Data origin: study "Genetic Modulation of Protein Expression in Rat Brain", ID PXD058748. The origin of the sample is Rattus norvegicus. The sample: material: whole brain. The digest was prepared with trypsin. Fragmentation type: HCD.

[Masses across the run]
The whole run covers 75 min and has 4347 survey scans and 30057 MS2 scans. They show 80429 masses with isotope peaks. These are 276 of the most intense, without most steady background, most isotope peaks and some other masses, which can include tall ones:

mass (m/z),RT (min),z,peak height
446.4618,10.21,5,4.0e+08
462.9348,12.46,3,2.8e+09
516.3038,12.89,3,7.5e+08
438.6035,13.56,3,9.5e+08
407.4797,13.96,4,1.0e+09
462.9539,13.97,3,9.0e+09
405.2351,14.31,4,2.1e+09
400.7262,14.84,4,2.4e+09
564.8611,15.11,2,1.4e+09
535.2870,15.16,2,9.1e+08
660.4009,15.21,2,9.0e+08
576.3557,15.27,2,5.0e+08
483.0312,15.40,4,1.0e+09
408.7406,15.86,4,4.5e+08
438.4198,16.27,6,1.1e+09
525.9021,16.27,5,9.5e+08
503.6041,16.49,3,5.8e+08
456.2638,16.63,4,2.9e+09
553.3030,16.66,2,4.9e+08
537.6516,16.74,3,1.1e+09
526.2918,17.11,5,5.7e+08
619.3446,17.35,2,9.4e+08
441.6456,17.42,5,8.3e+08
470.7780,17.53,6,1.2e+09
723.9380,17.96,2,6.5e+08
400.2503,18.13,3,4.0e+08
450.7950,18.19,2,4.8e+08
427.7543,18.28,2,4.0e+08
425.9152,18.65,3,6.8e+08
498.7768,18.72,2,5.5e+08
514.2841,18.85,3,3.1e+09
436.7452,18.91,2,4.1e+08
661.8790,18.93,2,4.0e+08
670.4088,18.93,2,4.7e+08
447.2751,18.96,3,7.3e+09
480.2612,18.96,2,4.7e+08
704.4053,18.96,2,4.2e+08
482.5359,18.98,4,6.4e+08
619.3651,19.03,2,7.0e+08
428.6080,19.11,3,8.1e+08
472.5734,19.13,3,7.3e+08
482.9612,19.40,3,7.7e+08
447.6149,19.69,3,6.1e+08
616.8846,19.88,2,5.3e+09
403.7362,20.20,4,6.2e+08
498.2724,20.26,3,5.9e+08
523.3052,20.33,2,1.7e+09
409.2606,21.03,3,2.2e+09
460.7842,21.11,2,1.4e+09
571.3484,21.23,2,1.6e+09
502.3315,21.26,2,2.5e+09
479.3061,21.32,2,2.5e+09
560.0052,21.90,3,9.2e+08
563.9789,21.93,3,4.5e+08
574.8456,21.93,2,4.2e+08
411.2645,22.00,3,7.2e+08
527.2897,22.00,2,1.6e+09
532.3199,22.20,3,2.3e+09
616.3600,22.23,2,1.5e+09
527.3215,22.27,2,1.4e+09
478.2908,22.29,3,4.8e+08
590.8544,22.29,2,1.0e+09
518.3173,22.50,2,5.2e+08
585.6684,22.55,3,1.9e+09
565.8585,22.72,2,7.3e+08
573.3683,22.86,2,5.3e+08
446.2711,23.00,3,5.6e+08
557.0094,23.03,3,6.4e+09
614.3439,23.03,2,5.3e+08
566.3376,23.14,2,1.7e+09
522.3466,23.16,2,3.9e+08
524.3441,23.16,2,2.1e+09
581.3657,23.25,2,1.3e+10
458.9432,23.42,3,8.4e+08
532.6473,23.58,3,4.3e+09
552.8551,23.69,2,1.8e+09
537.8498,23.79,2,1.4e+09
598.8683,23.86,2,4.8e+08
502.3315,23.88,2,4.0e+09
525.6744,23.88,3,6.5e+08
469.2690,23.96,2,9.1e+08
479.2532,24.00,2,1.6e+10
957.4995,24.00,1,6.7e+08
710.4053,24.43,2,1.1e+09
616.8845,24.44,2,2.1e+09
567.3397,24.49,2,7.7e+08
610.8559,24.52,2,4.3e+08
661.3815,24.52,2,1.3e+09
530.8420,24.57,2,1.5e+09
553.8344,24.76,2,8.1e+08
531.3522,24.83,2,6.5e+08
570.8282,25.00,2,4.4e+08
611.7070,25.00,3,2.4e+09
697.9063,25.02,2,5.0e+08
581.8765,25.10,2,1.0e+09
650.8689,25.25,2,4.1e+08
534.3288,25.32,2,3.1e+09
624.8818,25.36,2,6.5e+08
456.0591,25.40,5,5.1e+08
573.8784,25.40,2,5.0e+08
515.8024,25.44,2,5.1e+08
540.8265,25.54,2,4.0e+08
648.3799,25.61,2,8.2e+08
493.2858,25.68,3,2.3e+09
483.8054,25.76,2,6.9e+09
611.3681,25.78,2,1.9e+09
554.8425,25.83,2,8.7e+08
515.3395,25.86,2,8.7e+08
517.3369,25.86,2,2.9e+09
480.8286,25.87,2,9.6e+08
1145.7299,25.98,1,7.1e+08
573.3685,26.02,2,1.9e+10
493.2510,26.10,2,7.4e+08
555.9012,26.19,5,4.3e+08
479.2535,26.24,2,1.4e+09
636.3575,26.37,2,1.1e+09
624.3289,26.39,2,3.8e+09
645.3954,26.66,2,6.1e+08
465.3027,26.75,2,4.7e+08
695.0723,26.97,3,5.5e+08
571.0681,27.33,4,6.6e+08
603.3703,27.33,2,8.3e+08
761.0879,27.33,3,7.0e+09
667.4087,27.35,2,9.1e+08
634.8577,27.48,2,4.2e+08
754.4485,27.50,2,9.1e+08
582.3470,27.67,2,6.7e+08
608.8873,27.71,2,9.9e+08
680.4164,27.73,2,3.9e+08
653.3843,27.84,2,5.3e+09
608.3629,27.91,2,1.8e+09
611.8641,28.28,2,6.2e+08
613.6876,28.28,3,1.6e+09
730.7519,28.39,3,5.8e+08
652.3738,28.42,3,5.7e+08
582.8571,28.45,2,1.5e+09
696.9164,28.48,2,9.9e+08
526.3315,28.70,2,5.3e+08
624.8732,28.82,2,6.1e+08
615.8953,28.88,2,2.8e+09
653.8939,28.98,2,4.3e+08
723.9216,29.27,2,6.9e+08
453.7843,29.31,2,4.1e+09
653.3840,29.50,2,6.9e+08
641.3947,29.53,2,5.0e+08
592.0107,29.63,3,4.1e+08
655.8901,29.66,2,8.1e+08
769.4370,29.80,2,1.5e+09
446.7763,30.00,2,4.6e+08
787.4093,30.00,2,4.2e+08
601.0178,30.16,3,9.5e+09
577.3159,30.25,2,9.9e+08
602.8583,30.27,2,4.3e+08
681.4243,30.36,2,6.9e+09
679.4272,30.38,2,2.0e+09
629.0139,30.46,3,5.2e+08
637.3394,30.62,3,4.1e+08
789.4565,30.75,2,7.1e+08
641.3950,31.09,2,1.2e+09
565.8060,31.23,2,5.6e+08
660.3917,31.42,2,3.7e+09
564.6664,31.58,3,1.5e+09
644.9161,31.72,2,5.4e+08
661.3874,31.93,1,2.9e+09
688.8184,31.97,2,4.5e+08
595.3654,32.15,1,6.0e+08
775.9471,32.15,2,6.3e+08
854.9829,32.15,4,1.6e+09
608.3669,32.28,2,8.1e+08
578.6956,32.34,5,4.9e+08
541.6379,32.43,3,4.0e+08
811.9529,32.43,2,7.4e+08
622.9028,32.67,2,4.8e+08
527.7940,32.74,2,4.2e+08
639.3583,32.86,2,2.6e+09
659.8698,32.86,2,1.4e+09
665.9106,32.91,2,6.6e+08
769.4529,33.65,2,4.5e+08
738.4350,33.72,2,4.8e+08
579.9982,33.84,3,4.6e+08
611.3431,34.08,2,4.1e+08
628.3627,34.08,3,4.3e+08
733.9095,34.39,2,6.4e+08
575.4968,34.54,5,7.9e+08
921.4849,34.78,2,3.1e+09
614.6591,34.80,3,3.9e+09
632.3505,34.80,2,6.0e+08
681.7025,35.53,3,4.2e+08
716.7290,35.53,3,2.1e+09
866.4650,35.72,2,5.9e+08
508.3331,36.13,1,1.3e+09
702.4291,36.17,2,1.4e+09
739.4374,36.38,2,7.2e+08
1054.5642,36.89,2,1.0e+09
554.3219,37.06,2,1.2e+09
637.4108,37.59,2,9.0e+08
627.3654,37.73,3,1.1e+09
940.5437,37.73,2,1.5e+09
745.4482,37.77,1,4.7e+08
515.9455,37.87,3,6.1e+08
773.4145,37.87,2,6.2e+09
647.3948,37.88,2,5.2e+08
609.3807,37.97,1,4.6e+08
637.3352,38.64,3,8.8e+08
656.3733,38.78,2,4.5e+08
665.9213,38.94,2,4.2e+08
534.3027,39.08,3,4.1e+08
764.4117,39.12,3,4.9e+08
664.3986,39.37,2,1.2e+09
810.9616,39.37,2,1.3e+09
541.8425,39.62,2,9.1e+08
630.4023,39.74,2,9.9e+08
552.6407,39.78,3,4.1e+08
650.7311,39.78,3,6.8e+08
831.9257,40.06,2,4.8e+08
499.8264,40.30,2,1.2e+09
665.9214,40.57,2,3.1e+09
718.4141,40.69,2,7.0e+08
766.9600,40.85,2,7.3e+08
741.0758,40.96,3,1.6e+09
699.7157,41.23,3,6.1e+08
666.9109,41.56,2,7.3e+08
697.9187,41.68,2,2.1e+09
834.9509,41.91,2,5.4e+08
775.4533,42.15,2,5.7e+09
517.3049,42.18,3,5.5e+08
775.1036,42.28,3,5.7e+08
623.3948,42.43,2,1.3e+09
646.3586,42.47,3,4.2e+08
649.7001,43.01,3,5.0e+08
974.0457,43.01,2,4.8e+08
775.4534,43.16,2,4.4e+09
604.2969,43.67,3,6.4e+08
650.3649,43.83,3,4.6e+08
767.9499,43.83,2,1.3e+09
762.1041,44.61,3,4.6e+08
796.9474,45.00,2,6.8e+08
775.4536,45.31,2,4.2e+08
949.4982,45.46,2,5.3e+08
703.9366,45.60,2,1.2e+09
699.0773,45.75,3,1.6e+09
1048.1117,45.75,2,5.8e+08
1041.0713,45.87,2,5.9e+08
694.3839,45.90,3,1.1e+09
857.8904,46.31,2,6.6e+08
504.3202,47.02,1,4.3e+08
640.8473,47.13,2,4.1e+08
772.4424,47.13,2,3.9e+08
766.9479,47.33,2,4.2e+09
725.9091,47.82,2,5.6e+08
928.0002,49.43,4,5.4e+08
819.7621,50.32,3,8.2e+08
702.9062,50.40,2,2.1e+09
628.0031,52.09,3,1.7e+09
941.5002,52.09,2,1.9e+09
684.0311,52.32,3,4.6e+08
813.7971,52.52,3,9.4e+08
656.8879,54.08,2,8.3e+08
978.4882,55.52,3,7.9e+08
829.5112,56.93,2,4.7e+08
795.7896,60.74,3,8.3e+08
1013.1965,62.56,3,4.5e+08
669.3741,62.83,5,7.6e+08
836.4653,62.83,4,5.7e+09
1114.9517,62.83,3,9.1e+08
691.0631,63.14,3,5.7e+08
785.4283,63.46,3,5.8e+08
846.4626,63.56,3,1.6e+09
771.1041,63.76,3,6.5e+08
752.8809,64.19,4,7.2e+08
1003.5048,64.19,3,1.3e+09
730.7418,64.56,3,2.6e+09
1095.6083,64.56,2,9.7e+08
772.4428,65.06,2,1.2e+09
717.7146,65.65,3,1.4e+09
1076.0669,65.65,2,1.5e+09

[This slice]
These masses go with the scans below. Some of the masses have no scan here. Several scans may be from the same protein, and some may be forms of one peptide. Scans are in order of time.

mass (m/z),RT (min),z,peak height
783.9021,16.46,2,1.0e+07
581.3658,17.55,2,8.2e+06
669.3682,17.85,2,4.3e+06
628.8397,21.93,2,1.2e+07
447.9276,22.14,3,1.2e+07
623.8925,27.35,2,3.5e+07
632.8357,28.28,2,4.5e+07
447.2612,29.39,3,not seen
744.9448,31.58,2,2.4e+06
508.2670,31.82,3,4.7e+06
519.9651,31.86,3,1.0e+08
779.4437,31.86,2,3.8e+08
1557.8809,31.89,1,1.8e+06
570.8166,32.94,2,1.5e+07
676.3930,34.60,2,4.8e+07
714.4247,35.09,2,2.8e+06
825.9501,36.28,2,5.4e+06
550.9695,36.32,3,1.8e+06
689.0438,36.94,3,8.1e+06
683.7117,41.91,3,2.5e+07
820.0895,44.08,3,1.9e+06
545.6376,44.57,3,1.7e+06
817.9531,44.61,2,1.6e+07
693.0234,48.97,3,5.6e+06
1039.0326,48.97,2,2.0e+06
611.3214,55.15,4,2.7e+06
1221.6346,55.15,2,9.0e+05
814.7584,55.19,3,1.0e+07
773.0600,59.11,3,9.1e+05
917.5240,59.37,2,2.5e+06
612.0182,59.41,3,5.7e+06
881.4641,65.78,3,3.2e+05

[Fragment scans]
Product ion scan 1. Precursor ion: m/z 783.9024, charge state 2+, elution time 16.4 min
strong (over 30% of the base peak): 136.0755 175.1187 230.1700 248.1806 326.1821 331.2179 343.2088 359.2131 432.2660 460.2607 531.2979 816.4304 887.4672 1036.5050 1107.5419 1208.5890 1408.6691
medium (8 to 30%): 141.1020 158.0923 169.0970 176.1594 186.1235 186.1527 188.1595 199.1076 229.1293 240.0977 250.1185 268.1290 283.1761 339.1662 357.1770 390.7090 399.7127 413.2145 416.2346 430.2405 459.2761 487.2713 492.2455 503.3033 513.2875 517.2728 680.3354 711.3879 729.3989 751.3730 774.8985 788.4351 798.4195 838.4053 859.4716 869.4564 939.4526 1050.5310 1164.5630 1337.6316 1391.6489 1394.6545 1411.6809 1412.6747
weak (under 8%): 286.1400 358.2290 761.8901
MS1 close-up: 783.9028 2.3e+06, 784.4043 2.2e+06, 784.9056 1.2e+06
Assignments:
230.1700 → tag ion
531.2979 → b3+
460.2607 → b2+
359.2131 → b1+
326.1821 → y3-NH3+
1036.5050 → y10+
331.2179 → a1+
175.1187 → y1+
1208.5890 → y12+
887.4672 → b7+
136.0755 → imm. Y
343.2088 → y3+
1107.5419 → y11+
432.2660 → a2+
816.4304 → b6+
503.3033 → a3+
268.1290 → internal PTS-H2O
838.4053 → y8+
798.4195 → b6-H2O+
729.3989 → b5+
357.1770 → internal APTS
141.1020 → internal AP-CO
1050.5310 → b8+
158.0923 → y1-NH3+
229.1293 → y2-NH3+
751.3730 → y7+
169.0970 → internal AP
413.2145 → y4-NH3+
680.3354 → y6+
513.2875 → b3-H2O+
430.2405 → y4+
199.1076 → internal PT
517.2728 → y5+
774.8985 → precursor-H2O++
859.4716 → a7+
939.4526 → y9+
788.4351 → a6+
869.4564 → b7-H2O+
711.3879 → b5-H2O+
286.1400 → internal PTS
Proposed peptide: [+229.1629]-ETAPTSAYSSPAR - 0.99

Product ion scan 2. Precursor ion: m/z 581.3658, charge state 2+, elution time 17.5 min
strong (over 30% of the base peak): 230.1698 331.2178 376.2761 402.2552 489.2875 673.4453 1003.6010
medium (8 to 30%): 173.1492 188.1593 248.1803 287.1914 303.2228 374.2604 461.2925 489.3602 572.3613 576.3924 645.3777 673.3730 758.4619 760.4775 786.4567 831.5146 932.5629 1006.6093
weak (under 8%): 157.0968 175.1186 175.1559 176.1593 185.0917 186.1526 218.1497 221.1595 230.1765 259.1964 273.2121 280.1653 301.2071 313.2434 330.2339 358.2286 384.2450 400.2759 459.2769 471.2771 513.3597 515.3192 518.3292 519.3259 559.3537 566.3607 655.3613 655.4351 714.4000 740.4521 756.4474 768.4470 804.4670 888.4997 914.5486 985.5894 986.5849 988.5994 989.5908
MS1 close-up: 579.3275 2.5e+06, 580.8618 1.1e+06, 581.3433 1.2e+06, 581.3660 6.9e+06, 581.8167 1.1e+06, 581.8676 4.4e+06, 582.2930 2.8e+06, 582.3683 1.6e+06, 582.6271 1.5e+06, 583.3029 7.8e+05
Assignments:
230.1698 → tag ion
673.4453 → y4+
376.2761 → y1+
489.2875 → b3+
402.2552 → b2+
331.2178 → b1+
760.4775 → y5+
673.3730 → b5+
831.5146 → y6+
303.2228 → a1+
461.2925 → a3+
489.3602 → y2+
758.4619 → a6+
576.3924 → y3+
374.2604 → a2+
786.4567 → b6+
572.3613 → precursor-H2O++
645.3777 → a5+
471.2771 → b3-H2O+
384.2450 → b2-H2O+
185.0917 → internal SP
655.3613 → b5-H2O+
768.4470 → b6-H2O+
655.4351 → y4-H2O+
157.0968 → internal SP-CO
Proposed peptide: [+229.1629]-TASPSIK[+229.1629] - 0.99

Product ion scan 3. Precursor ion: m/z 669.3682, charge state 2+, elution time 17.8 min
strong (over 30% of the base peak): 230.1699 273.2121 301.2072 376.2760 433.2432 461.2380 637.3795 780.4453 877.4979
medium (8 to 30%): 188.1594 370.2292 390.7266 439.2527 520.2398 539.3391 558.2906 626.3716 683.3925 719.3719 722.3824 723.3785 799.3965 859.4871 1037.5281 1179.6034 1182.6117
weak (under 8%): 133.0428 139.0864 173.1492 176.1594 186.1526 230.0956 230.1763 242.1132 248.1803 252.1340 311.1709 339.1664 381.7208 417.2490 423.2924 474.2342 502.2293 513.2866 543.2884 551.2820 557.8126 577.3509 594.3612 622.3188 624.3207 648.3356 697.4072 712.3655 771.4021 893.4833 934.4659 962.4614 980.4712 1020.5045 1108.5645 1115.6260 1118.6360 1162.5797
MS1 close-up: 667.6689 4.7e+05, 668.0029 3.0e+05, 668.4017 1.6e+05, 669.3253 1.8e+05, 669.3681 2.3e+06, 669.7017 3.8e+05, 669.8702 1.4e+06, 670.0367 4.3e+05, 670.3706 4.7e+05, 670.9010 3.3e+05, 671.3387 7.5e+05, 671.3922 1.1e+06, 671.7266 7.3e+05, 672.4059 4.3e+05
Assignments:
877.4979 → y6+
230.1699 → tag ion
461.2380 → b2+
780.4453 → y5+
301.2072 → b1+
433.2432 → a2+
273.2121 → a1+
376.2760 → y1+
683.3925 → y4+
439.2527 → y6++
1037.5281 → y7+
539.3391 → y2+
626.3716 → y3+
390.7266 → y5++
558.2906 → b3+
799.3965 → b6+
859.4871 → y6-H2O+
712.3655 → b5+
502.2293 → internal PPGSY
771.4021 → a6+
934.4659 → a7+
339.1664 → internal PPGS
133.0428 → imm. C(cam)
242.1132 → internal PGS
962.4614 → b7+
1020.5045 → y7-NH3+
252.1340 → internal PPG
381.7208 → y5-H2O++
Proposed peptide: [+229.1629]-AC[+57.0215]PPGSYK[+229.1629] - 0.99

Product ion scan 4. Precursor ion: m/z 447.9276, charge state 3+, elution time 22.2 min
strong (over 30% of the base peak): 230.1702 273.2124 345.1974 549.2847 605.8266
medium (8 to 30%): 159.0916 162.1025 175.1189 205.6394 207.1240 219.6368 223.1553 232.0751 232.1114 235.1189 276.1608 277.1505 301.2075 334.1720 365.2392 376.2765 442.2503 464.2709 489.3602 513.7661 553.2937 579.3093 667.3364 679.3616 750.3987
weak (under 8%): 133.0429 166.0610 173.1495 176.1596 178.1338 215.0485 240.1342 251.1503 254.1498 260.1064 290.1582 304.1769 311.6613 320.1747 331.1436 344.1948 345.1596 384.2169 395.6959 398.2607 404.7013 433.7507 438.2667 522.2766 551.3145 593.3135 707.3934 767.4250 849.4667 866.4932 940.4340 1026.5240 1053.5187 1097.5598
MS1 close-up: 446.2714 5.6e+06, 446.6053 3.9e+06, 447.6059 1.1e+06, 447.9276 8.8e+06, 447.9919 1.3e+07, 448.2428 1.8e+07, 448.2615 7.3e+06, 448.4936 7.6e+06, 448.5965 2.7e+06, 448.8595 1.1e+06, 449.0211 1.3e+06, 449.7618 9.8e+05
Assignments:
273.2124 → a1+
230.1702 → tag ion
376.2765 → y1+
442.2503 → precursor-NH3+++
489.3602 → y2+
159.0916 → imm. W
553.2937 → b3+
277.1505 → b3++
301.2075 → b1+
219.6368 → b2++
334.1720 → b4++
667.3364 → b4+
438.2667 → b2+
Proposed peptide: [+229.1629]-AHDNWLK[+229.1629] - 0.98

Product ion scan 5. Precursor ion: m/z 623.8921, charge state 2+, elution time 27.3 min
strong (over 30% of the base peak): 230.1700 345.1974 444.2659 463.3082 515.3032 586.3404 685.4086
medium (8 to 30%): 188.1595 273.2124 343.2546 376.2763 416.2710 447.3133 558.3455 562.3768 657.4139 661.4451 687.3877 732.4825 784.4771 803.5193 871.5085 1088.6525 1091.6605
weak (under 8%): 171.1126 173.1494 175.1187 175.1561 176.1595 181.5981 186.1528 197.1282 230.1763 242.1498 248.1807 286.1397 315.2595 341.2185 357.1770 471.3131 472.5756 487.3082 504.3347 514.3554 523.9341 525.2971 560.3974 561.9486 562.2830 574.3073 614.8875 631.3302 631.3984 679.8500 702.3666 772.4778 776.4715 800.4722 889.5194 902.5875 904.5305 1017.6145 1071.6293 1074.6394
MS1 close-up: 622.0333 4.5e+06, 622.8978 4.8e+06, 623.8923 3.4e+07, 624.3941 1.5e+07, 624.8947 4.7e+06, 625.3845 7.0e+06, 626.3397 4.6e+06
Assignments:
230.1700 → tag ion
586.3404 → b4+
345.1974 → b1+
685.4086 → b5+
515.3032 → b3+
463.3082 → y2+
444.2659 → b2+
376.2763 → y1+
562.3768 → y3+
661.4451 → y4+
416.2710 → a2+
784.4771 → b6+
803.5193 → y6+
732.4825 → y5+
558.3455 → a4+
657.4139 → a5+
871.5085 → b7+
902.5875 → y7+
487.3082 → a3+
242.1498 → internal VAA
341.2185 → internal VAAV
171.1126 → internal VA
614.8875 → precursor-H2O++
Proposed peptide: [+229.1629]-DVAAVVSK[+229.1629] - 0.99

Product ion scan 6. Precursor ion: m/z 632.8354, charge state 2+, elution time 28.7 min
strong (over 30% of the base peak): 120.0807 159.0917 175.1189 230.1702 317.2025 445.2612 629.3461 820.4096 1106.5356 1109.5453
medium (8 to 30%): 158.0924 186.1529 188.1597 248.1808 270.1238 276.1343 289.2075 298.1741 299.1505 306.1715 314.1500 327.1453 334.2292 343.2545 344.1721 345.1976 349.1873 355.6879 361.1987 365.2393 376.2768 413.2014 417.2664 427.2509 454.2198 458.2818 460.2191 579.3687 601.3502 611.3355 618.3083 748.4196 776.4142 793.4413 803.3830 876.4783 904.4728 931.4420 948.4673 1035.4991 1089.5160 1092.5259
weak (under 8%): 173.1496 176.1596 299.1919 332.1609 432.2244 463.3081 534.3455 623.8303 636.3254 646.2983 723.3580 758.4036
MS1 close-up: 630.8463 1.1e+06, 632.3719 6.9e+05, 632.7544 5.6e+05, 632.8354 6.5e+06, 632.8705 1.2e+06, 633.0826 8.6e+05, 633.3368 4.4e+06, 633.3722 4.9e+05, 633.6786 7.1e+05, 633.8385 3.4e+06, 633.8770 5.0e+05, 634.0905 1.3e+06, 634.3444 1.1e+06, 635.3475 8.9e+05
Assignments:
230.1702 → tag ion
445.2612 → b2+
820.4096 → y6+
629.3461 → b4+
175.1189 → y1+
317.2025 → b1+
159.0917 → imm. W
120.0807 → imm. F
748.4196 → a5+
904.4728 → b6+
417.2664 → a2+
776.4142 → b5+
460.2191 → internal QPSF
158.0924 → y1-NH3+
344.1721 → y2-NH3+
289.2075 → a1+
611.3355 → b4-H2O+
803.3830 → y6-NH3+
601.3502 → a4+
361.1987 → y2+
876.4783 → a6+
314.1500 → internal PSF-H2O
948.4673 → y7+
276.1343 → internal FQ
931.4420 → y7-NH3+
427.2509 → b2-H2O+
332.1609 → internal PSF
636.3254 → y4+
623.8303 → precursor-H2O++
646.2983 → internal PSFQW
723.3580 → y5+
758.4036 → b5-H2O+
Proposed peptide: [+229.1629]-SQPSFQWR - 0.99

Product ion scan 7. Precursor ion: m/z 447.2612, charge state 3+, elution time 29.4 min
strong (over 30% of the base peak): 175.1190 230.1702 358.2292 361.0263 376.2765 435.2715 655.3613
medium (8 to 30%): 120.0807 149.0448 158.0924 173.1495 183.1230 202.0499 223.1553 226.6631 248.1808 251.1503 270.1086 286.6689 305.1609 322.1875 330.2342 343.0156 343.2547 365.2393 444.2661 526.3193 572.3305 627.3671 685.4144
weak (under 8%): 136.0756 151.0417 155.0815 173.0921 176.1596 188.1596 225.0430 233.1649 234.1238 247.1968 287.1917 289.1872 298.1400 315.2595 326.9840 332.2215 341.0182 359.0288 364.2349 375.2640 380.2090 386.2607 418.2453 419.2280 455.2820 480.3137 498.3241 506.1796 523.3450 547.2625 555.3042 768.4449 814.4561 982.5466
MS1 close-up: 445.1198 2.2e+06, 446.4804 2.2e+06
Assignments:
230.1702 → tag ion
358.2292 → b1+
435.2715 → y3+
655.3613 → b4+
175.1190 → y1+
572.3305 → y4+
526.3193 → b3+
251.1503 → internal LH
286.6689 → y4++
322.1875 → y2+
330.2342 → a1+
223.1553 → internal LH-CO
120.0807 → imm. F
627.3671 → a4+
305.1609 → y2-NH3+
158.0924 → y1-NH3+
685.4144 → y5+
768.4449 → b5+
498.3241 → a3+
455.2820 → b2+
555.3042 → y4-NH3+
814.4561 → y6+
364.2349 → internal LHL
418.2453 → y3-NH3+
298.1400 → internal PAE
982.5466 → y8+
Proposed peptide: [+229.1629]-QPAELHLFR - 0.99

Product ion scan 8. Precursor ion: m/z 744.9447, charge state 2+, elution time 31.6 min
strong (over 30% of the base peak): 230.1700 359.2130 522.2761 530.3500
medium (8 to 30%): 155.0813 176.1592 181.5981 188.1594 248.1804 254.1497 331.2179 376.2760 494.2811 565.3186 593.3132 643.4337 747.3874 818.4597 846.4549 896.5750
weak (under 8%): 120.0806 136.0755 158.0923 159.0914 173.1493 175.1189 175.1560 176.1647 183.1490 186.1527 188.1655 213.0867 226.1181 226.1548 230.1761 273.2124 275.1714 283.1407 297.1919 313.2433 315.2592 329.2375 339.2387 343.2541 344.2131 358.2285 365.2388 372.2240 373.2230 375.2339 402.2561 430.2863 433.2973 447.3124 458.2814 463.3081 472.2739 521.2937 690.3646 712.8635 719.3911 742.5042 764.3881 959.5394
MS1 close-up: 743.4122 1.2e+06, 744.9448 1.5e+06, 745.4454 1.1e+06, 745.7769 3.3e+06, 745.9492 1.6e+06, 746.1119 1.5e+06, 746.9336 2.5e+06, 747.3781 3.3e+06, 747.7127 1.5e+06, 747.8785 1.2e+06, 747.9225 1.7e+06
Assignments:
230.1700 → tag ion
530.3500 → y3+
359.2130 → b1+
522.2761 → b2+
593.3132 → b3+
376.2760 → y1+
331.2179 → a1+
494.2811 → a2+
254.1497 → internal PGV
747.3874 → b5+
643.4337 → y4+
565.3186 → a3+
155.0813 → internal PG
818.4597 → a6+
846.4549 → b6+
896.5750 → y7+
136.0755 → imm. Y
433.2973 → y2+
959.5394 → b7+
690.3646 → b4+
719.3911 → a5+
742.5042 → y5+
226.1181 → internal APG
Proposed peptide: [+229.1629]-EYAPGVLPGK[+229.1629] - 0.99

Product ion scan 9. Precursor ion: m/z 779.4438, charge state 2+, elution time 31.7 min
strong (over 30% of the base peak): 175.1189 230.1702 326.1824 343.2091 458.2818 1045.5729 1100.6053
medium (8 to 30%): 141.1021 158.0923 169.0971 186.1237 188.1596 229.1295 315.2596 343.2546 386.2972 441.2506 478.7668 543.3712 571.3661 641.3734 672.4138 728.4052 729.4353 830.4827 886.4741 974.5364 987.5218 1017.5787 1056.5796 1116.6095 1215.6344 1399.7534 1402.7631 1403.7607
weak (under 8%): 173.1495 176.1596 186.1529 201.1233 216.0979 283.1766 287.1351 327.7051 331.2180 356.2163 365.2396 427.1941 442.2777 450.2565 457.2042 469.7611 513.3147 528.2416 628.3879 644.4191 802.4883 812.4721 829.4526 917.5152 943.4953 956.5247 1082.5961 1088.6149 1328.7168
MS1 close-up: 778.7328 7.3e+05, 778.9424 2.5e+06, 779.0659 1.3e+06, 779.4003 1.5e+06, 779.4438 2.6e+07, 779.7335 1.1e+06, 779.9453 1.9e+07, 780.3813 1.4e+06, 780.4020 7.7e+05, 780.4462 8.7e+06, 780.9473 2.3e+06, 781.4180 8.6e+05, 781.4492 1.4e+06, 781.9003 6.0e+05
Assignments:
458.2818 → b2+
230.1702 → tag ion
175.1189 → y1+
326.1824 → y3-NH3+
1100.6053 → y12+
343.2091 → y3+
1045.5729 → b9+
974.5364 → b8+
315.2596 → a1+
343.2546 → b1+
1116.6095 → b10+
571.3661 → b3+
672.4138 → b4+
729.4353 → b5+
1215.6344 → y13+
987.5218 → y11+
886.4741 → y10+
1017.5787 → a9+
229.1295 → y2-NH3+
141.1021 → internal PA-CO
830.4827 → b6+
169.0971 → internal PA
728.4052 → y8+
158.0923 → y1-NH3+
543.3712 → a3+
641.3734 → y7+
442.2777 → y4+
917.5152 → b7+
956.5247 → b8-H2O+
513.3147 → y5+
287.1351 → internal SGAA
802.4883 → a6+
644.4191 → a4+
812.4721 → b6-H2O+
216.0979 → internal SGA
1088.6149 → a10+
829.4526 → y9+
1082.5961 → y12-H2O+
Proposed peptide: [+229.1629]-LDLTGTSGAAVPAR - 0.99

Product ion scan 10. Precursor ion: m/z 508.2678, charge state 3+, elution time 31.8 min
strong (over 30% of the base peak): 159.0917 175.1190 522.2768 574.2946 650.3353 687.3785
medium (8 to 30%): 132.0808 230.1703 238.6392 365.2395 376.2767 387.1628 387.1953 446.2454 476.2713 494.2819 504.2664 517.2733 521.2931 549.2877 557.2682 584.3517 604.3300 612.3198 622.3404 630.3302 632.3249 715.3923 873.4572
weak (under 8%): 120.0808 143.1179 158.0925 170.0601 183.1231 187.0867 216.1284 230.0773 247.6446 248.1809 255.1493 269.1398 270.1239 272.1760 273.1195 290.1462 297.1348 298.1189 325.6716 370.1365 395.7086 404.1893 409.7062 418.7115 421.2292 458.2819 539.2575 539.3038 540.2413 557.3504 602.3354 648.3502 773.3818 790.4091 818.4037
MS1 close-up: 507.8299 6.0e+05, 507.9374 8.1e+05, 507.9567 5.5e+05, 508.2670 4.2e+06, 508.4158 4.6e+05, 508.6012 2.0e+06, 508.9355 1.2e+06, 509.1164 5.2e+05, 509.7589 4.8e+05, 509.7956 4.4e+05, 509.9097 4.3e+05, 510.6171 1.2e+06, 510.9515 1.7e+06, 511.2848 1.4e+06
Assignments:
574.2946 → y5+
159.0917 → imm. W
522.2768 → b2+
650.3353 → b3+
175.1190 → y1+
687.3785 → y6+
504.2664 → b2-H2O+
230.1703 → tag ion
622.3404 → a3+
494.2819 → a2+
632.3249 → b3-H2O+
873.4572 → y7+
387.1628 → y3-NH3+
517.2733 → y4+
557.2682 → y5-NH3+
158.0925 → y1-NH3+
404.1893 → y3+
273.1195 → y2-NH3+
290.1462 → y2+
230.0773 → internal ND
818.4037 → b4-H2O+
Proposed peptide: [+229.1629]-EYQWIGLNDR - 0.99

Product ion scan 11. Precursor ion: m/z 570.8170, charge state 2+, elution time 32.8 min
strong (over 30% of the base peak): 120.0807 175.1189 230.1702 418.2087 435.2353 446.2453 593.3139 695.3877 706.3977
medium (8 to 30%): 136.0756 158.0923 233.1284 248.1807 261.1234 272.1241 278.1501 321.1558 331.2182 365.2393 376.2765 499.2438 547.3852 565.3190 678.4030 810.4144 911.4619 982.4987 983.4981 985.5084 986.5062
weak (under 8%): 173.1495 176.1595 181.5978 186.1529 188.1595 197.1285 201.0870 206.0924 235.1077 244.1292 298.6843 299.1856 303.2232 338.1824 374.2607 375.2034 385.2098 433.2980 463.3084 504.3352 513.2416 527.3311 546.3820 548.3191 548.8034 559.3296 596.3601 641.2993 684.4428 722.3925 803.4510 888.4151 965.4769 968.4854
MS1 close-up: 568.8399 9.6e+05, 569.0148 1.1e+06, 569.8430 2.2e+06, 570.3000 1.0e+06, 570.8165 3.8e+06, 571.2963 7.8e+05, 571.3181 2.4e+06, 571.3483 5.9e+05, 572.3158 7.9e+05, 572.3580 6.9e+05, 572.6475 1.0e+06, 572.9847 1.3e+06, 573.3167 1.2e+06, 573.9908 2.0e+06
Assignments:
446.2453 → b2+
593.3139 → b3+
695.3877 → y5+
418.2087 → y3-NH3+
175.1189 → y1+
706.3977 → b4+
230.1702 → tag ion
435.2353 → y3+
120.0807 → imm. F
233.1284 → internal PY-CO
678.4030 → a4+
321.1558 → y2-NH3+
565.3190 → a3+
261.1234 → internal PY
158.0923 → y1-NH3+
810.4144 → y6+
331.2182 → b1+
136.0756 → imm. Y
548.3191 → y4+
303.2232 → a1+
338.1824 → y2+
803.4510 → b5+
Proposed peptide: [+229.1629]-TDFIPYR - 0.99

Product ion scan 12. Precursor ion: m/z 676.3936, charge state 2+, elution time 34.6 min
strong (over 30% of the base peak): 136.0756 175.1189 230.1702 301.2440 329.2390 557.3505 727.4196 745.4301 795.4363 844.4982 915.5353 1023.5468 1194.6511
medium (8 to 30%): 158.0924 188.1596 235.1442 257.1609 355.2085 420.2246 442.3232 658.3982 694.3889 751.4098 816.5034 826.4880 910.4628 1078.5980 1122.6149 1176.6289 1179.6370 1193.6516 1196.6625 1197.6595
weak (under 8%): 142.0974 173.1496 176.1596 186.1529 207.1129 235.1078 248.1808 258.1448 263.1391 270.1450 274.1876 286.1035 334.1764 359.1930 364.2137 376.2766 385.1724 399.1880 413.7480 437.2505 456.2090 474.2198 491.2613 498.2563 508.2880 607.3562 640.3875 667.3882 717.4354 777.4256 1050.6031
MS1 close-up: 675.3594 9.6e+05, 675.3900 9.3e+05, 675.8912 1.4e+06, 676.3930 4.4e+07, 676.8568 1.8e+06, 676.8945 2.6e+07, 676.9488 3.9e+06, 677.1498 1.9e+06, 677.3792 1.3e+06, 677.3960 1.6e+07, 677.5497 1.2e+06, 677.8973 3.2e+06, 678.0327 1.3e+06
Assignments:
230.1702 → tag ion
795.4363 → y7+
745.4301 → b5+
175.1189 → y1+
915.5353 → b7+
557.3505 → b3+
301.2440 → a1+
329.2390 → b1+
1023.5468 → y9+
136.0756 → imm. Y
727.4196 → b5-H2O+
844.4982 → b6+
257.1609 → y2-NH3+
658.3982 → b4+
910.4628 → y8+
235.1442 → internal YV-CO
442.3232 → b2+
826.4880 → b6-H2O+
816.5034 → a6+
420.2246 → y3-NH3+
1078.5980 → b8+
158.0924 → y1-NH3+
694.3889 → y6+
508.2880 → y4+
274.1876 → y2+
717.4354 → a5+
207.1129 → internal AY-CO
777.4256 → y7-H2O+
359.1930 → internal TSVA
607.3562 → y5+
235.1078 → internal AY
491.2613 → y4-NH3+
640.3875 → b4-H2O+
437.2505 → y3+
263.1391 → internal YV
1050.6031 → a8+
258.1448 → internal SVA
334.1764 → internal VAY
667.3882 → precursor-H2O++
Proposed peptide: [+229.1629]-VLDTSVAYVR - 0.99

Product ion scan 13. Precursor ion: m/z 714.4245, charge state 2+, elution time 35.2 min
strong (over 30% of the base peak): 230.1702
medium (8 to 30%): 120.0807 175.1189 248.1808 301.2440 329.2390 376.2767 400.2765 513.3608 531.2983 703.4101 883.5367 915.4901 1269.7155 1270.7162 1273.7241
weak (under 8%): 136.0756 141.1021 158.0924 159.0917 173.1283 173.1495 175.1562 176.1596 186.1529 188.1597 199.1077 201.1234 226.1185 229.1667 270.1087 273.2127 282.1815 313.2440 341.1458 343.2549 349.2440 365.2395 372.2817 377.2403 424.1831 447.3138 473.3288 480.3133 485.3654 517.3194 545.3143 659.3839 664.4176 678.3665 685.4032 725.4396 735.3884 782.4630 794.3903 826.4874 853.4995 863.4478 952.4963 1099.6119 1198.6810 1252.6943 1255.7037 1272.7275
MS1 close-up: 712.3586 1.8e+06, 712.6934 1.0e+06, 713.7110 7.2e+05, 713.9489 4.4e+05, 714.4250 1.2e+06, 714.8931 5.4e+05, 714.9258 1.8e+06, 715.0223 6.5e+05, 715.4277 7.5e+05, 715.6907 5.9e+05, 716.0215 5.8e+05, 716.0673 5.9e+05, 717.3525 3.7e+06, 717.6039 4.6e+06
Assignments:
230.1702 → tag ion
703.4101 → y7+
400.2765 → b2+
175.1189 → y1+
329.2390 → b1+
513.3608 → b3+
915.4901 → y9+
301.2440 → a1+
1099.6119 → y11+
270.1087 → internal PDG
158.0924 → y1-NH3+
853.4995 → b7+
372.2817 → a2+
485.3654 → a3+
341.1458 → internal PDGA
685.4032 → y7-H2O+
282.1815 → internal ALP
782.4630 → b6+
725.4396 → b5+
Proposed peptide: [+229.1629]-VALPDGATVTVR - 0.99

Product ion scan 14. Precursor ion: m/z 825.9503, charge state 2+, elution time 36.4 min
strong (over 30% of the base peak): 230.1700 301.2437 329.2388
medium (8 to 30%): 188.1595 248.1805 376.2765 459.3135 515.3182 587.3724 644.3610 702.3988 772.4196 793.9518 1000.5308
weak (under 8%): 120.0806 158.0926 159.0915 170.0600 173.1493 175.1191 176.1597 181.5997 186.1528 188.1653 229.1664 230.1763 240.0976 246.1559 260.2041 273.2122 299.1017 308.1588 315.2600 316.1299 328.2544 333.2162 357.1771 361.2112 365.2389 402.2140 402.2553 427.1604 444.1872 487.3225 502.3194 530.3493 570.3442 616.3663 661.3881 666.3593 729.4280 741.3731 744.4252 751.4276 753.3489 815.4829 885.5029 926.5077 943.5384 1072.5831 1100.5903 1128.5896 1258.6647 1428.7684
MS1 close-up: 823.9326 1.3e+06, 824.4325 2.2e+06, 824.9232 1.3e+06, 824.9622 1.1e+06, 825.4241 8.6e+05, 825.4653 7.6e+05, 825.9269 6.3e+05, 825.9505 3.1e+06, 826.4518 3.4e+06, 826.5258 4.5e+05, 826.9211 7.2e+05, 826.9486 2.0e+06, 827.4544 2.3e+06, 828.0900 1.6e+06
Assignments:
230.1700 → tag ion
301.2437 → a1+
329.2388 → b1+
772.4196 → b4+
644.3610 → b3+
376.2765 → y1+
1000.5308 → b6+
587.3724 → y3-CH4SO+
793.9518 → precursor-CH4SO++
515.3182 → b2+
702.3988 → y4-CH4SO+
459.3135 → y2-CH4SO+
744.4252 → a4+
616.3663 → a3+
444.1872 → internal WEQ
815.4829 → y5-CH4SO+
1072.5831 → y7-CH4SO+
1258.6647 → y8-CH4SO+
885.5029 → b5+
159.0915 → imm. W
487.3225 → a2+
1128.5896 → b7+
943.5384 → y6-CH4SO+
357.1771 → internal QID
1100.5903 → a7+
Proposed peptide: [+229.1629]-VWEQIDQM[+15.9949]K[+229.1629] - 0.99

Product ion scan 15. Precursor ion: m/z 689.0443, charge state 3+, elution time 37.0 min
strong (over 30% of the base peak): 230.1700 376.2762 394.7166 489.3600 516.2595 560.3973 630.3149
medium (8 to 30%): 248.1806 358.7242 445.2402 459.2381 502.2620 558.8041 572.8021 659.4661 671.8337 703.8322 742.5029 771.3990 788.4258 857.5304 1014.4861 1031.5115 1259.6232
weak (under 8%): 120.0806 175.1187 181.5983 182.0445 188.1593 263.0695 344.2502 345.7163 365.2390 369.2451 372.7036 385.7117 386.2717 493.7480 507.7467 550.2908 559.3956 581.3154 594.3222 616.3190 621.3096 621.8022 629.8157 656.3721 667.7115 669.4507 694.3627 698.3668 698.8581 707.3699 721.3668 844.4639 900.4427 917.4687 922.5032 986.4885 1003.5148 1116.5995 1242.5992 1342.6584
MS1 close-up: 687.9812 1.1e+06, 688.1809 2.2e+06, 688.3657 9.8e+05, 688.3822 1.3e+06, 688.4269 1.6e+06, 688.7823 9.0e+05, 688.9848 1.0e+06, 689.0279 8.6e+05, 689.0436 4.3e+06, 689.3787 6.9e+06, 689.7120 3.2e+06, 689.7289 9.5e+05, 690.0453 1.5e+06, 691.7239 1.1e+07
Assignments:
630.3149 → b8++
394.7166 → b4++
560.3973 → y3+
376.2762 → y1+
516.2595 → b6++
489.3600 → y2+
230.1700 → tag ion
1031.5115 → b6+
459.2381 → b5++
788.4258 → b4+
1259.6232 → b8+
659.4661 → y4+
742.5029 → y5-CH4SO+
857.5304 → y6-CH4SO+
703.8322 → b9++
572.8021 → b7++
771.3990 → b4-NH3+
1014.4861 → b6-NH3+
507.7467 → b6-NH3++
621.8022 → b8-NH3++
386.2717 → b1+
900.4427 → b5-NH3+
917.4687 → b5+
667.7115 → precursor-CH4SO+++
263.0695 → internal DM[+15.9949]
1342.6584 → b9-CH4SO+
1003.5148 → a6+
656.3721 → b3-NH3+
621.3096 → b8-H2O++
385.7117 → b4-H2O++
1242.5992 → b8-NH3+
Proposed peptide: [+229.1629]-RWTDENIDM[+15.9949]VALK[+229.1629] - 0.99

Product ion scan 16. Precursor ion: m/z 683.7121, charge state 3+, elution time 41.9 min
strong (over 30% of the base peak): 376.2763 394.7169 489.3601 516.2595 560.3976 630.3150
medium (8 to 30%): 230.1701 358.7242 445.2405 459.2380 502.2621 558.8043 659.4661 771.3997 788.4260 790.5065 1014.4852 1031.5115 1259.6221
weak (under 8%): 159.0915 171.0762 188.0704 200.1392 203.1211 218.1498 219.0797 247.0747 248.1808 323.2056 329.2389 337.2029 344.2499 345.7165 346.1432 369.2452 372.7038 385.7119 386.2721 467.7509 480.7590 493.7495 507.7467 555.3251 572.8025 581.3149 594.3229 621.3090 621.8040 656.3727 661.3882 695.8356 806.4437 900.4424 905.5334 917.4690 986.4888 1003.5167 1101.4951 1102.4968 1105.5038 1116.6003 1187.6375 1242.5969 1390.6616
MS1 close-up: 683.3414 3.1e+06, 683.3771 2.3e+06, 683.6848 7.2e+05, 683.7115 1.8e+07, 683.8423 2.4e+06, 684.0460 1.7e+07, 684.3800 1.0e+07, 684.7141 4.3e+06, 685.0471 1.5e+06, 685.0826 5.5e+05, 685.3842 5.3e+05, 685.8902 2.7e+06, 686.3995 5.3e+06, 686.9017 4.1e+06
Relative to scan 15, the neutral mass is about 16.00 Da lighter. Shared peaks include that scan's b6++, b7++, b8+, b8++, y1+, y2+, y3+ and y4+. Shifted by that mass, divided by the ion's charge: scan 15's b9++ to 695.8356.
Assignments:
630.3150 → b8++
394.7169 → b4++
560.3976 → y3+
376.2763 → y1+
516.2595 → b6++
489.3601 → y2+
230.1701 → tag ion
1259.6221 → b8+
1031.5115 → b6+
788.4260 → b4+
459.2380 → b5++
659.4661 → y4+
771.3997 → b4-NH3+
790.5065 → y5+
1014.4852 → b6-NH3+
905.5334 → y6+
900.4424 → b5-NH3+
695.8356 → b9++
917.4690 → b5+
572.8025 → b7++
1003.5167 → a6+
386.2721 → b1+
621.8040 → b8-NH3++
219.0797 → internal DM-CO
507.7467 → b6-NH3++
1242.5969 → b8-NH3+
656.3727 → b3-NH3+
555.3251 → b2-NH3+
159.0915 → imm. W
247.0747 → internal DM
346.1432 → internal DMV
1390.6616 → b9+
621.3090 → b8-H2O++
337.2029 → b3++
385.7119 → b4-H2O++
Proposed peptide: [+229.1629]-RWTDENIDMVALK[+229.1629] - 0.99

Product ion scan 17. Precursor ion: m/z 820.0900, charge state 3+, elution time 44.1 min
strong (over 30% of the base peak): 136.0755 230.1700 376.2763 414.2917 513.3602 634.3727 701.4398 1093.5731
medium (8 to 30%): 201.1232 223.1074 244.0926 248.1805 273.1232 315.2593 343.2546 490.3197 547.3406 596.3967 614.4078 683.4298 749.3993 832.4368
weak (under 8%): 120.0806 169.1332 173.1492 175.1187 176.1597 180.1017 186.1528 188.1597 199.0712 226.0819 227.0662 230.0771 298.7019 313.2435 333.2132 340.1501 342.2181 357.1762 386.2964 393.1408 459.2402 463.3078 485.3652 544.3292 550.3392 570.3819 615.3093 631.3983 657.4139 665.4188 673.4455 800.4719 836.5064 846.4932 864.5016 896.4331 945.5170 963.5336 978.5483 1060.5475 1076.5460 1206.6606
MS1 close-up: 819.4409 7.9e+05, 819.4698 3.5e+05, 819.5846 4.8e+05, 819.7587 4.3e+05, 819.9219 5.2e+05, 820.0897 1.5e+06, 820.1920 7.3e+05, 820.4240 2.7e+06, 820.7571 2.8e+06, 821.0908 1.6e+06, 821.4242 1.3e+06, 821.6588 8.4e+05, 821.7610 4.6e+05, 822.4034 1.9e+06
Assignments:
230.1700 → tag ion
414.2917 → b2+
1093.5731 → b8+
513.3602 → b3+
376.2763 → y1+
136.0755 → imm. Y
634.3727 → y4+
701.4398 → b5+
614.4078 → b4+
749.3993 → y5+
683.4298 → b5-H2O+
343.2546 → b1+
547.3406 → y3+
832.4368 → y6-CH4SO+
201.1232 → internal VT
315.2593 → a1+
596.3967 → b4-H2O+
490.3197 → y2+
244.0926 → internal QD
386.2964 → a2+
864.5016 → b6+
836.5064 → a6+
1060.5475 → y8-CH4SO+
846.4932 → b6-H2O+
485.3652 → a3+
978.5483 → b7+
393.1408 → internal YND
230.0771 → internal ND
673.4455 → a5+
896.4331 → y6+
1206.6606 → b9+
357.1762 → internal DIQ
1076.5460 → b8-NH3+
945.5170 → y7-CH4SO+
Proposed peptide: [+229.1629]-LAVTSYNDIQDLM[+15.9949]DSGNK[+229.1629] - 0.99

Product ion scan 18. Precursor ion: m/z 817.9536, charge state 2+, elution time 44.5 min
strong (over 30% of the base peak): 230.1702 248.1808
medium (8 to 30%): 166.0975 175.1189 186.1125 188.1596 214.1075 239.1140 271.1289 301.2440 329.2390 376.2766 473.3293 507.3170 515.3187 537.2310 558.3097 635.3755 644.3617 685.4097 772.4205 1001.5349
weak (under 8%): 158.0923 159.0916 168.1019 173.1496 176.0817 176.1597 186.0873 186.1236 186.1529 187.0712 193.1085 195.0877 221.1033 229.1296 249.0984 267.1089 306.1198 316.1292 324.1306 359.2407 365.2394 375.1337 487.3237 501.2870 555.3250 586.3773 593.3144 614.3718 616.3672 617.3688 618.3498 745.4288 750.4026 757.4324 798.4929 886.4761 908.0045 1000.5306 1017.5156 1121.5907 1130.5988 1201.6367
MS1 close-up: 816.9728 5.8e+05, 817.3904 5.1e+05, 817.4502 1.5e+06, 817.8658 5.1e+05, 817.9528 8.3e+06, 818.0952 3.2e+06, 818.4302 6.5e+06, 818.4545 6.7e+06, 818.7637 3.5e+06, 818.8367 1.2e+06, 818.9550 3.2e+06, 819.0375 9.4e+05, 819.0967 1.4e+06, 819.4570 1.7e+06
Compared with scan 14, the neutral mass is about 15.99 Da lighter. Shared peaks include scan 14's b1+, b2+, b3+, b4+, b6+ and y1+.
Assignments:
230.1702 → tag ion
329.2390 → b1+
301.2440 → a1+
376.2766 → y1+
644.3617 → b3+
635.3755 → y3+
515.3187 → b2+
772.4205 → b4+
507.3170 → y2+
750.4026 → y4+
1000.5306 → b6+
159.0916 → imm. W
618.3498 → y3-NH3+
375.1337 → internal DQM
487.3237 → a2+
617.3688 → y3-H2O+
616.3672 → a3+
Proposed peptide: [+229.1629]-VWEQIDQMK[+229.1629] - 0.99

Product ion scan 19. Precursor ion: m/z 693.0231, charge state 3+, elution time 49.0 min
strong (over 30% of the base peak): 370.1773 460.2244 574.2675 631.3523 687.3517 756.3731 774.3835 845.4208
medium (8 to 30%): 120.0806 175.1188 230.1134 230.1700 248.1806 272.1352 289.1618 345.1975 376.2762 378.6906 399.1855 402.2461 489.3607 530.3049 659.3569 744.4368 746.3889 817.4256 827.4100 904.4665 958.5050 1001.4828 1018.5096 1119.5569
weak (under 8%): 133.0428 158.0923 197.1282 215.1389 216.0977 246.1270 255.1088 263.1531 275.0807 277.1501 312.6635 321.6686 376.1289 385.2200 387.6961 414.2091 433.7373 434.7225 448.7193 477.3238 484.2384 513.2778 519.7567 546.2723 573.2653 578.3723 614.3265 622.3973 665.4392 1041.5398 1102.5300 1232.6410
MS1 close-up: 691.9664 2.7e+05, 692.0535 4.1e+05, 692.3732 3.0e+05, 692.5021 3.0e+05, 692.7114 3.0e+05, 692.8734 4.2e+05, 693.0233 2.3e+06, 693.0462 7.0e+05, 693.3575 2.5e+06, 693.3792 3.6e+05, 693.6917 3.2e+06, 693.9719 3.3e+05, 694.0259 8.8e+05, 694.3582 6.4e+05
Assignments:
574.2675 → b3+
845.4208 → b6+
631.3523 → y5+
774.3835 → b5+
756.3731 → b5-H2O+
687.3517 → b4+
460.2244 → b2+
744.4368 → y6+
230.1700 → tag ion
1018.5096 → y8+
904.4665 → y7+
1119.5569 → y9+
659.3569 → a4+
175.1188 → y1+
827.4100 → b6-H2O+
402.2461 → y3+
530.3049 → y4+
958.5050 → b7+
289.1618 → y2+
817.4256 → a6+
272.1352 → y2-NH3+
230.1134 → internal TQ
1001.4828 → y8-NH3+
345.1975 → b1+
746.3889 → a5+
1102.5300 → y9-NH3+
546.2723 → a3+
275.0807 → internal NC[+57.0215]
215.1389 → internal LT
197.1282 → internal LT-H2O
1041.5398 → b8-H2O+
614.3265 → y5-NH3+
216.0977 → internal TN
385.2200 → y3-NH3+
513.2778 → y4-NH3+
158.0923 → y1-NH3+
133.0428 → imm. C(cam)
1232.6410 → y10+
376.1289 → internal TNC[+57.0215]
Proposed peptide: [+229.1629]-DDNISALTNC[+57.0215]ITQLNR - 0.99

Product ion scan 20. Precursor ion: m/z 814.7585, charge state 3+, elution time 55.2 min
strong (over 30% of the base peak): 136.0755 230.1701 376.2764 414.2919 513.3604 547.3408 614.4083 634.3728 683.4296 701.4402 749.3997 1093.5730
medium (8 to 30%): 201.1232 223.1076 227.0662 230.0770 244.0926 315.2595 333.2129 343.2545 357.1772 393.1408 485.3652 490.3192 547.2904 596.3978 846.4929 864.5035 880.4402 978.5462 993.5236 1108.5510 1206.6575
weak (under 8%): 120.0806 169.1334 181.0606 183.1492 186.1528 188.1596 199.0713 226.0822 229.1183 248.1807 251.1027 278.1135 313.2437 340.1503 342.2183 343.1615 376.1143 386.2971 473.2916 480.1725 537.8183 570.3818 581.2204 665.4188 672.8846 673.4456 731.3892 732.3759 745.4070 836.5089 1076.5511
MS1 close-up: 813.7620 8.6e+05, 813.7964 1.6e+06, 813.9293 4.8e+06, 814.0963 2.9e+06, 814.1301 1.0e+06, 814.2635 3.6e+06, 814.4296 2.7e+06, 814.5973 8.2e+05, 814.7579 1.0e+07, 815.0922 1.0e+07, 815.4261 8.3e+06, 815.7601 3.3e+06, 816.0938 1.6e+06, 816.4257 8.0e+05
Relative to scan 17, this peptide measures about 15.99 Da lighter. Recurring here: that scan's b7+, b8+, b9+, y1+, y2+, y3+, y4+ and y5+. Shifted by that mass: scan 17's y6+ to 880.4402.
Assignments:
1093.5730 → b8+
230.1701 → tag ion
513.3604 → b3+
701.4402 → b5+
414.2919 → b2+
634.3728 → y4+
614.4083 → b4+
749.3997 → y5+
136.0755 → imm. Y
683.4296 → b5-H2O+
547.3408 → y3+
376.2764 → y1+
880.4402 → y6+
343.2545 → b1+
244.0926 → internal QD
201.1232 → internal VT
864.5035 → b6+
490.3192 → y2+
978.5462 → b7+
357.1772 → internal DIQ
223.1076 → internal SY-CO
596.3978 → b4-H2O+
1108.5510 → y8+
846.4929 → b6-H2O+
393.1408 → internal YND
1206.6575 → b9+
993.5236 → y7+
315.2595 → a1+
485.3652 → a3+
230.0770 → internal ND
836.5089 → a6+
673.4456 → a5+
278.1135 → internal YN
1076.5511 → b8-NH3+
386.2971 → a2+
731.3892 → y5-H2O+
480.1725 → internal SYND
229.1183 → internal DI
251.1027 → internal SY
473.2916 → y2-NH3+
343.1615 → internal NDI
732.3759 → y5-NH3+
Proposed peptide: [+229.1629]-LAVTSYNDIQDLMDSGNK[+229.1629] - 0.99

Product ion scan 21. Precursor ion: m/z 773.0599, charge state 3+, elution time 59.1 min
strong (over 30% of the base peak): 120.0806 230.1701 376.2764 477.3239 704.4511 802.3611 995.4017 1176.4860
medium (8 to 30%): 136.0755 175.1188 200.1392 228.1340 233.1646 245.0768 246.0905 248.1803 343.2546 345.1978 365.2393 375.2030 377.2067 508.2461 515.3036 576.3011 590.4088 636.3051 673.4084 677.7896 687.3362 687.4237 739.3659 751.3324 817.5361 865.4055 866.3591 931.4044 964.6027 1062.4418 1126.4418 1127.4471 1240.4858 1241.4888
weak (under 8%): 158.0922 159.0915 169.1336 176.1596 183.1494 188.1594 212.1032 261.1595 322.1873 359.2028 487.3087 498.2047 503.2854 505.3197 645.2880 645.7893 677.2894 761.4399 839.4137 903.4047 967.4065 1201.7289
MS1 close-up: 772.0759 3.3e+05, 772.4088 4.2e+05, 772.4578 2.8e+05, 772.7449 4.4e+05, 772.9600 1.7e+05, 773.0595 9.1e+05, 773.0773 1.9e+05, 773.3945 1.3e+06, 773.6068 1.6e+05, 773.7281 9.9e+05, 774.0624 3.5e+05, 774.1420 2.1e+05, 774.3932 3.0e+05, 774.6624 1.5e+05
Assignments:
230.1701 → tag ion
376.2764 → y1+
477.3239 → y2+
995.4017 → b6+
120.0806 → imm. F
704.4511 → y4+
802.3611 → b5-CH4SO+
1176.4860 → b8-CH4SO+
1241.4888 → b8+ M+1
931.4044 → b6-CH4SO+
590.4088 → y3+
866.3591 → b5+
1240.4858 → b8+
233.1646 → internal IF-CO
817.5361 → y5+
636.3051 → b3+
246.0905 → internal MN
508.2461 → b2+
200.1392 → internal NI-CO
751.3324 → b4+
377.2067 → b1+
1127.4471 → b7+ M+1
964.6027 → y6+
1126.4418 → b7+
228.1340 → internal NI
687.4237 → y4-NH3+
1062.4418 → b7-CH4SO+
245.0768 → internal DE
687.3362 → b4-CH4SO+
375.2030 → internal NIF
967.4065 → a6+
261.1595 → internal IF
Proposed peptide: [+229.1629]-M[+15.9949]MQDDEMNIFINLTK[+229.1629] - 0.95

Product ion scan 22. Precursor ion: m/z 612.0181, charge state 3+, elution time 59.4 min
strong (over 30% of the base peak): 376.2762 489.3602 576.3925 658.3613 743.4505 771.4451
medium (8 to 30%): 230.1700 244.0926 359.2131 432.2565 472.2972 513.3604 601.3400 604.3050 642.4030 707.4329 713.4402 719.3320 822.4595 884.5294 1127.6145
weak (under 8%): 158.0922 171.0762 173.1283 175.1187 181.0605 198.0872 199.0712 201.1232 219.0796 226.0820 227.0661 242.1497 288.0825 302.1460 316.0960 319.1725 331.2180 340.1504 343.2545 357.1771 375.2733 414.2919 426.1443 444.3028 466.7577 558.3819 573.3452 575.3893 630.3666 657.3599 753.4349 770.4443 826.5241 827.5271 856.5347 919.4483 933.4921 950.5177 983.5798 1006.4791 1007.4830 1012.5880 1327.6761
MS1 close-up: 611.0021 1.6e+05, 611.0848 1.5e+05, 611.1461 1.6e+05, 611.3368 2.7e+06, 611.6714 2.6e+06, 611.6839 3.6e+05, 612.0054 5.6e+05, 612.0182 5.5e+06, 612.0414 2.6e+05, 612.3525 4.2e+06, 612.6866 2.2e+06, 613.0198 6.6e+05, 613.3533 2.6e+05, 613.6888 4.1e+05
Assignments:
771.4451 → b5+
658.3613 → b4+
376.2762 → y1+
576.3925 → y3+
743.4505 → a5+
489.3602 → y2+
884.5294 → b6+
601.3400 → b3+
822.4595 → y5+
707.4329 → y4+
230.1700 → tag ion
359.2131 → b1+
472.2972 → b2+
1127.6145 → b8+
244.0926 → internal QD
357.1771 → internal LQD
242.1497 → internal LQ
950.5177 → y6+
933.4921 → y6-NH3+
173.1283 → internal SI-CO
219.0796 → internal MS
573.3452 → a3+
856.5347 → a6+
466.7577 → y6-H2O++
444.3028 → a2+
1012.5880 → b7+
331.2180 → a1+
753.4349 → b5-H2O+
630.3666 → a4+
558.3819 → y3-H2O+
201.1232 → internal SI
1327.6761 → b10-H2O+
Proposed peptide: [+229.1629]-ELEGLLQDMSIK[+229.1629] - 0.99
Probably mixed in: [+229.1629]-LAVEALSSLDGDLSGR [z=3] - y1+ 175.1187, y3+ 319.1725, b2+ 414.2919, y4+ 432.2565, b3+ 513.3604, y6+ 604.3050, b4+ 642.4030, b5+ 713.4402, y7+ 719.3320, b6+ 826.5241, y9+ 919.4483, y10+ 1006.4791

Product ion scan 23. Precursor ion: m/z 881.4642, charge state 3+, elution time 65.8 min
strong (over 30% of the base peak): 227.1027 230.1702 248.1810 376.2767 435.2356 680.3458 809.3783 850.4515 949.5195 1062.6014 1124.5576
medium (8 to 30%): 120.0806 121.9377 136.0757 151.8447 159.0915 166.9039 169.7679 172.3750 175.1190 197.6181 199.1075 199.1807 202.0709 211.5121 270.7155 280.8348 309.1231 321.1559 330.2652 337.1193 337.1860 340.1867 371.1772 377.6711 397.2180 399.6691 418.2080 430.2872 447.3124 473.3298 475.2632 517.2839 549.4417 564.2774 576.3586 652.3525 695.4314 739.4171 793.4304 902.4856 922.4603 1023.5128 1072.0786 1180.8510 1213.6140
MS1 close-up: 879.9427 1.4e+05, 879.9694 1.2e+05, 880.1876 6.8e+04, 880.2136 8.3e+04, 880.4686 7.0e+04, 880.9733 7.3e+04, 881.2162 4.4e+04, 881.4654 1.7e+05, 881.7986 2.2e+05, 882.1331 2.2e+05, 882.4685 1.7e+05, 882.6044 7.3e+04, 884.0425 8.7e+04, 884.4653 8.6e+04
Assignments:
230.1702 → tag ion
850.4515 → b6+
949.5195 → b7+
680.3458 → b4+
227.1027 → internal EP
809.3783 → y7+
435.2356 → y3+
1062.6014 → b8+
1124.5576 → y10+
793.4304 → b5+
175.1190 → y1+
418.2080 → y3-NH3+
922.4603 → y8+
1023.5128 → y9+
199.1075 → internal EP-CO
652.3525 → a4+
517.2839 → b3+
321.1559 → y2-NH3+
564.2774 → y4+
136.0757 → imm. Y
Proposed peptide: [+229.1629]-TEGYIGVLIDDLTTLGTSEPYR - 0.99

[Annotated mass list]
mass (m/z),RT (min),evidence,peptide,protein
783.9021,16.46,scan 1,[+229.1629]-ETAPTSAYSSPAR,Hspa12a
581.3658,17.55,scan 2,[+229.1629]-TASPSIK[+229.1629],Mdga2
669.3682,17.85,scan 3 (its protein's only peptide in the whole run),[+229.1629]-AC[+57.0215]PPGSYK[+229.1629],Ephb3 (rests on one peptide)
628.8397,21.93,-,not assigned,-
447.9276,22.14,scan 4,[+229.1629]-AHDNWLK[+229.1629],Mia3
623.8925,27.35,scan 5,[+229.1629]-DVAAVVSK[+229.1629],Mia3
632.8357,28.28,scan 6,[+229.1629]-SQPSFQWR,Pde1b
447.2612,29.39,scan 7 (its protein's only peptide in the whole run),[+229.1629]-QPAELHLFR,Pla2g6 (rests on one peptide)
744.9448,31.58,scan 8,[+229.1629]-EYAPGVLPGK[+229.1629],Mia3
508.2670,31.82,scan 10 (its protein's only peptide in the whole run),[+229.1629]-EYQWIGLNDR,Bcan (rests on one peptide)
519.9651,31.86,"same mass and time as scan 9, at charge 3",[+229.1629]-LDLTGTSGAAVPAR,Hspa12a
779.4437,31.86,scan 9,[+229.1629]-LDLTGTSGAAVPAR,Hspa12a
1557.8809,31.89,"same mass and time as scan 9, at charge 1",[+229.1629]-LDLTGTSGAAVPAR,Hspa12a
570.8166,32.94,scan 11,[+229.1629]-TDFIPYR,Kif1a (or a close relative)
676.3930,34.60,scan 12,[+229.1629]-VLDTSVAYVR,Kif1a (or a close relative)
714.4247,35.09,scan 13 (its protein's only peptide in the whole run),[+229.1629]-VALPDGATVTVR,Snx27 (rests on one peptide)
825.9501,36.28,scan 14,[+229.1629]-VWEQIDQM[+15.9949]K[+229.1629],Dync1h1
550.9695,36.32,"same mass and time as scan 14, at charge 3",[+229.1629]-VWEQIDQM[+15.9949]K[+229.1629],Dync1h1
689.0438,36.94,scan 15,[+229.1629]-RWTDENIDM[+15.9949]VALK[+229.1629],Dync1h1
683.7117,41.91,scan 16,[+229.1629]-RWTDENIDMVALK[+229.1629],Dync1h1
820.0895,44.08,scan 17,[+229.1629]-LAVTSYNDIQDLM[+15.9949]DSGNK[+229.1629],Kif1a
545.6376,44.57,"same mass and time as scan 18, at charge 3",[+229.1629]-VWEQIDQMK[+229.1629],Dync1h1
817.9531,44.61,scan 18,[+229.1629]-VWEQIDQMK[+229.1629],Dync1h1
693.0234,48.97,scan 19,[+229.1629]-DDNISALTNC[+57.0215]ITQLNR,Mia3
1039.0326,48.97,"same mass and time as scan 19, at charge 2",[+229.1629]-DDNISALTNC[+57.0215]ITQLNR,Mia3
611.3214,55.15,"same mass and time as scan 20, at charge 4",[+229.1629]-LAVTSYNDIQDLMDSGNK[+229.1629],Kif1a
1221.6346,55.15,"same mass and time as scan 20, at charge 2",[+229.1629]-LAVTSYNDIQDLMDSGNK[+229.1629],Kif1a
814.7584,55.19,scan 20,[+229.1629]-LAVTSYNDIQDLMDSGNK[+229.1629],Kif1a
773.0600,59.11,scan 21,[+229.1629]-M[+15.9949]MQDDEMNIFINLTK[+229.1629],Pde1b
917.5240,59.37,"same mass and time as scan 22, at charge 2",[+229.1629]-ELEGLLQDMSIK[+229.1629],Mia3
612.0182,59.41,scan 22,[+229.1629]-ELEGLLQDMSIK[+229.1629],Mia3
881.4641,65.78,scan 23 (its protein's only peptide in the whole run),[+229.1629]-TEGYIGVLIDDLTTLGTSEPYR,Mto1 (rests on one peptide)

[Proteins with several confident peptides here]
- Scans 1 and 9: 2 peptides of Heat shock 70 kDa protein 12A (Hspa12a, A0A8I6A691). These scans cover residues 31-43 and 642-655 of its 691 residues.
- Scans 4, 5, 8, 19 and 22: 5 peptides of MIA SH3 domain ER export factor 3 (Mia3, A0ABK0LMS4). These scans cover residues 643-650, 935-946, 1465-1480, 1664-1670 and 1876-1885 of its 1968 residues.
- Scans 6 and 21: 2 peptides of Dual specificity calcium/calmodulin-dependent 3',5'-cyclic nucleotide phosphodiesterase 1B (Pde1b, Q01066). These scans cover residues 302-316 and 455-462 of its 535 residues.
- Scans 11, 12, 17 and 20: 3 peptides of Kinesin-like protein KIF1A (Kif1a, F1M4A4). These scans cover residues 184-201, 301-307 and 1364-1373 of its 1707 residues. 2 of the peptides could also come from a close relative.
- Scans 14, 15, 16 and 18: 2 peptides of Cytoplasmic dynein 1 heavy chain 1 (Dync1h1, P38650). These scans cover residues 1337-1345 and 2842-2854 of its 4644 residues.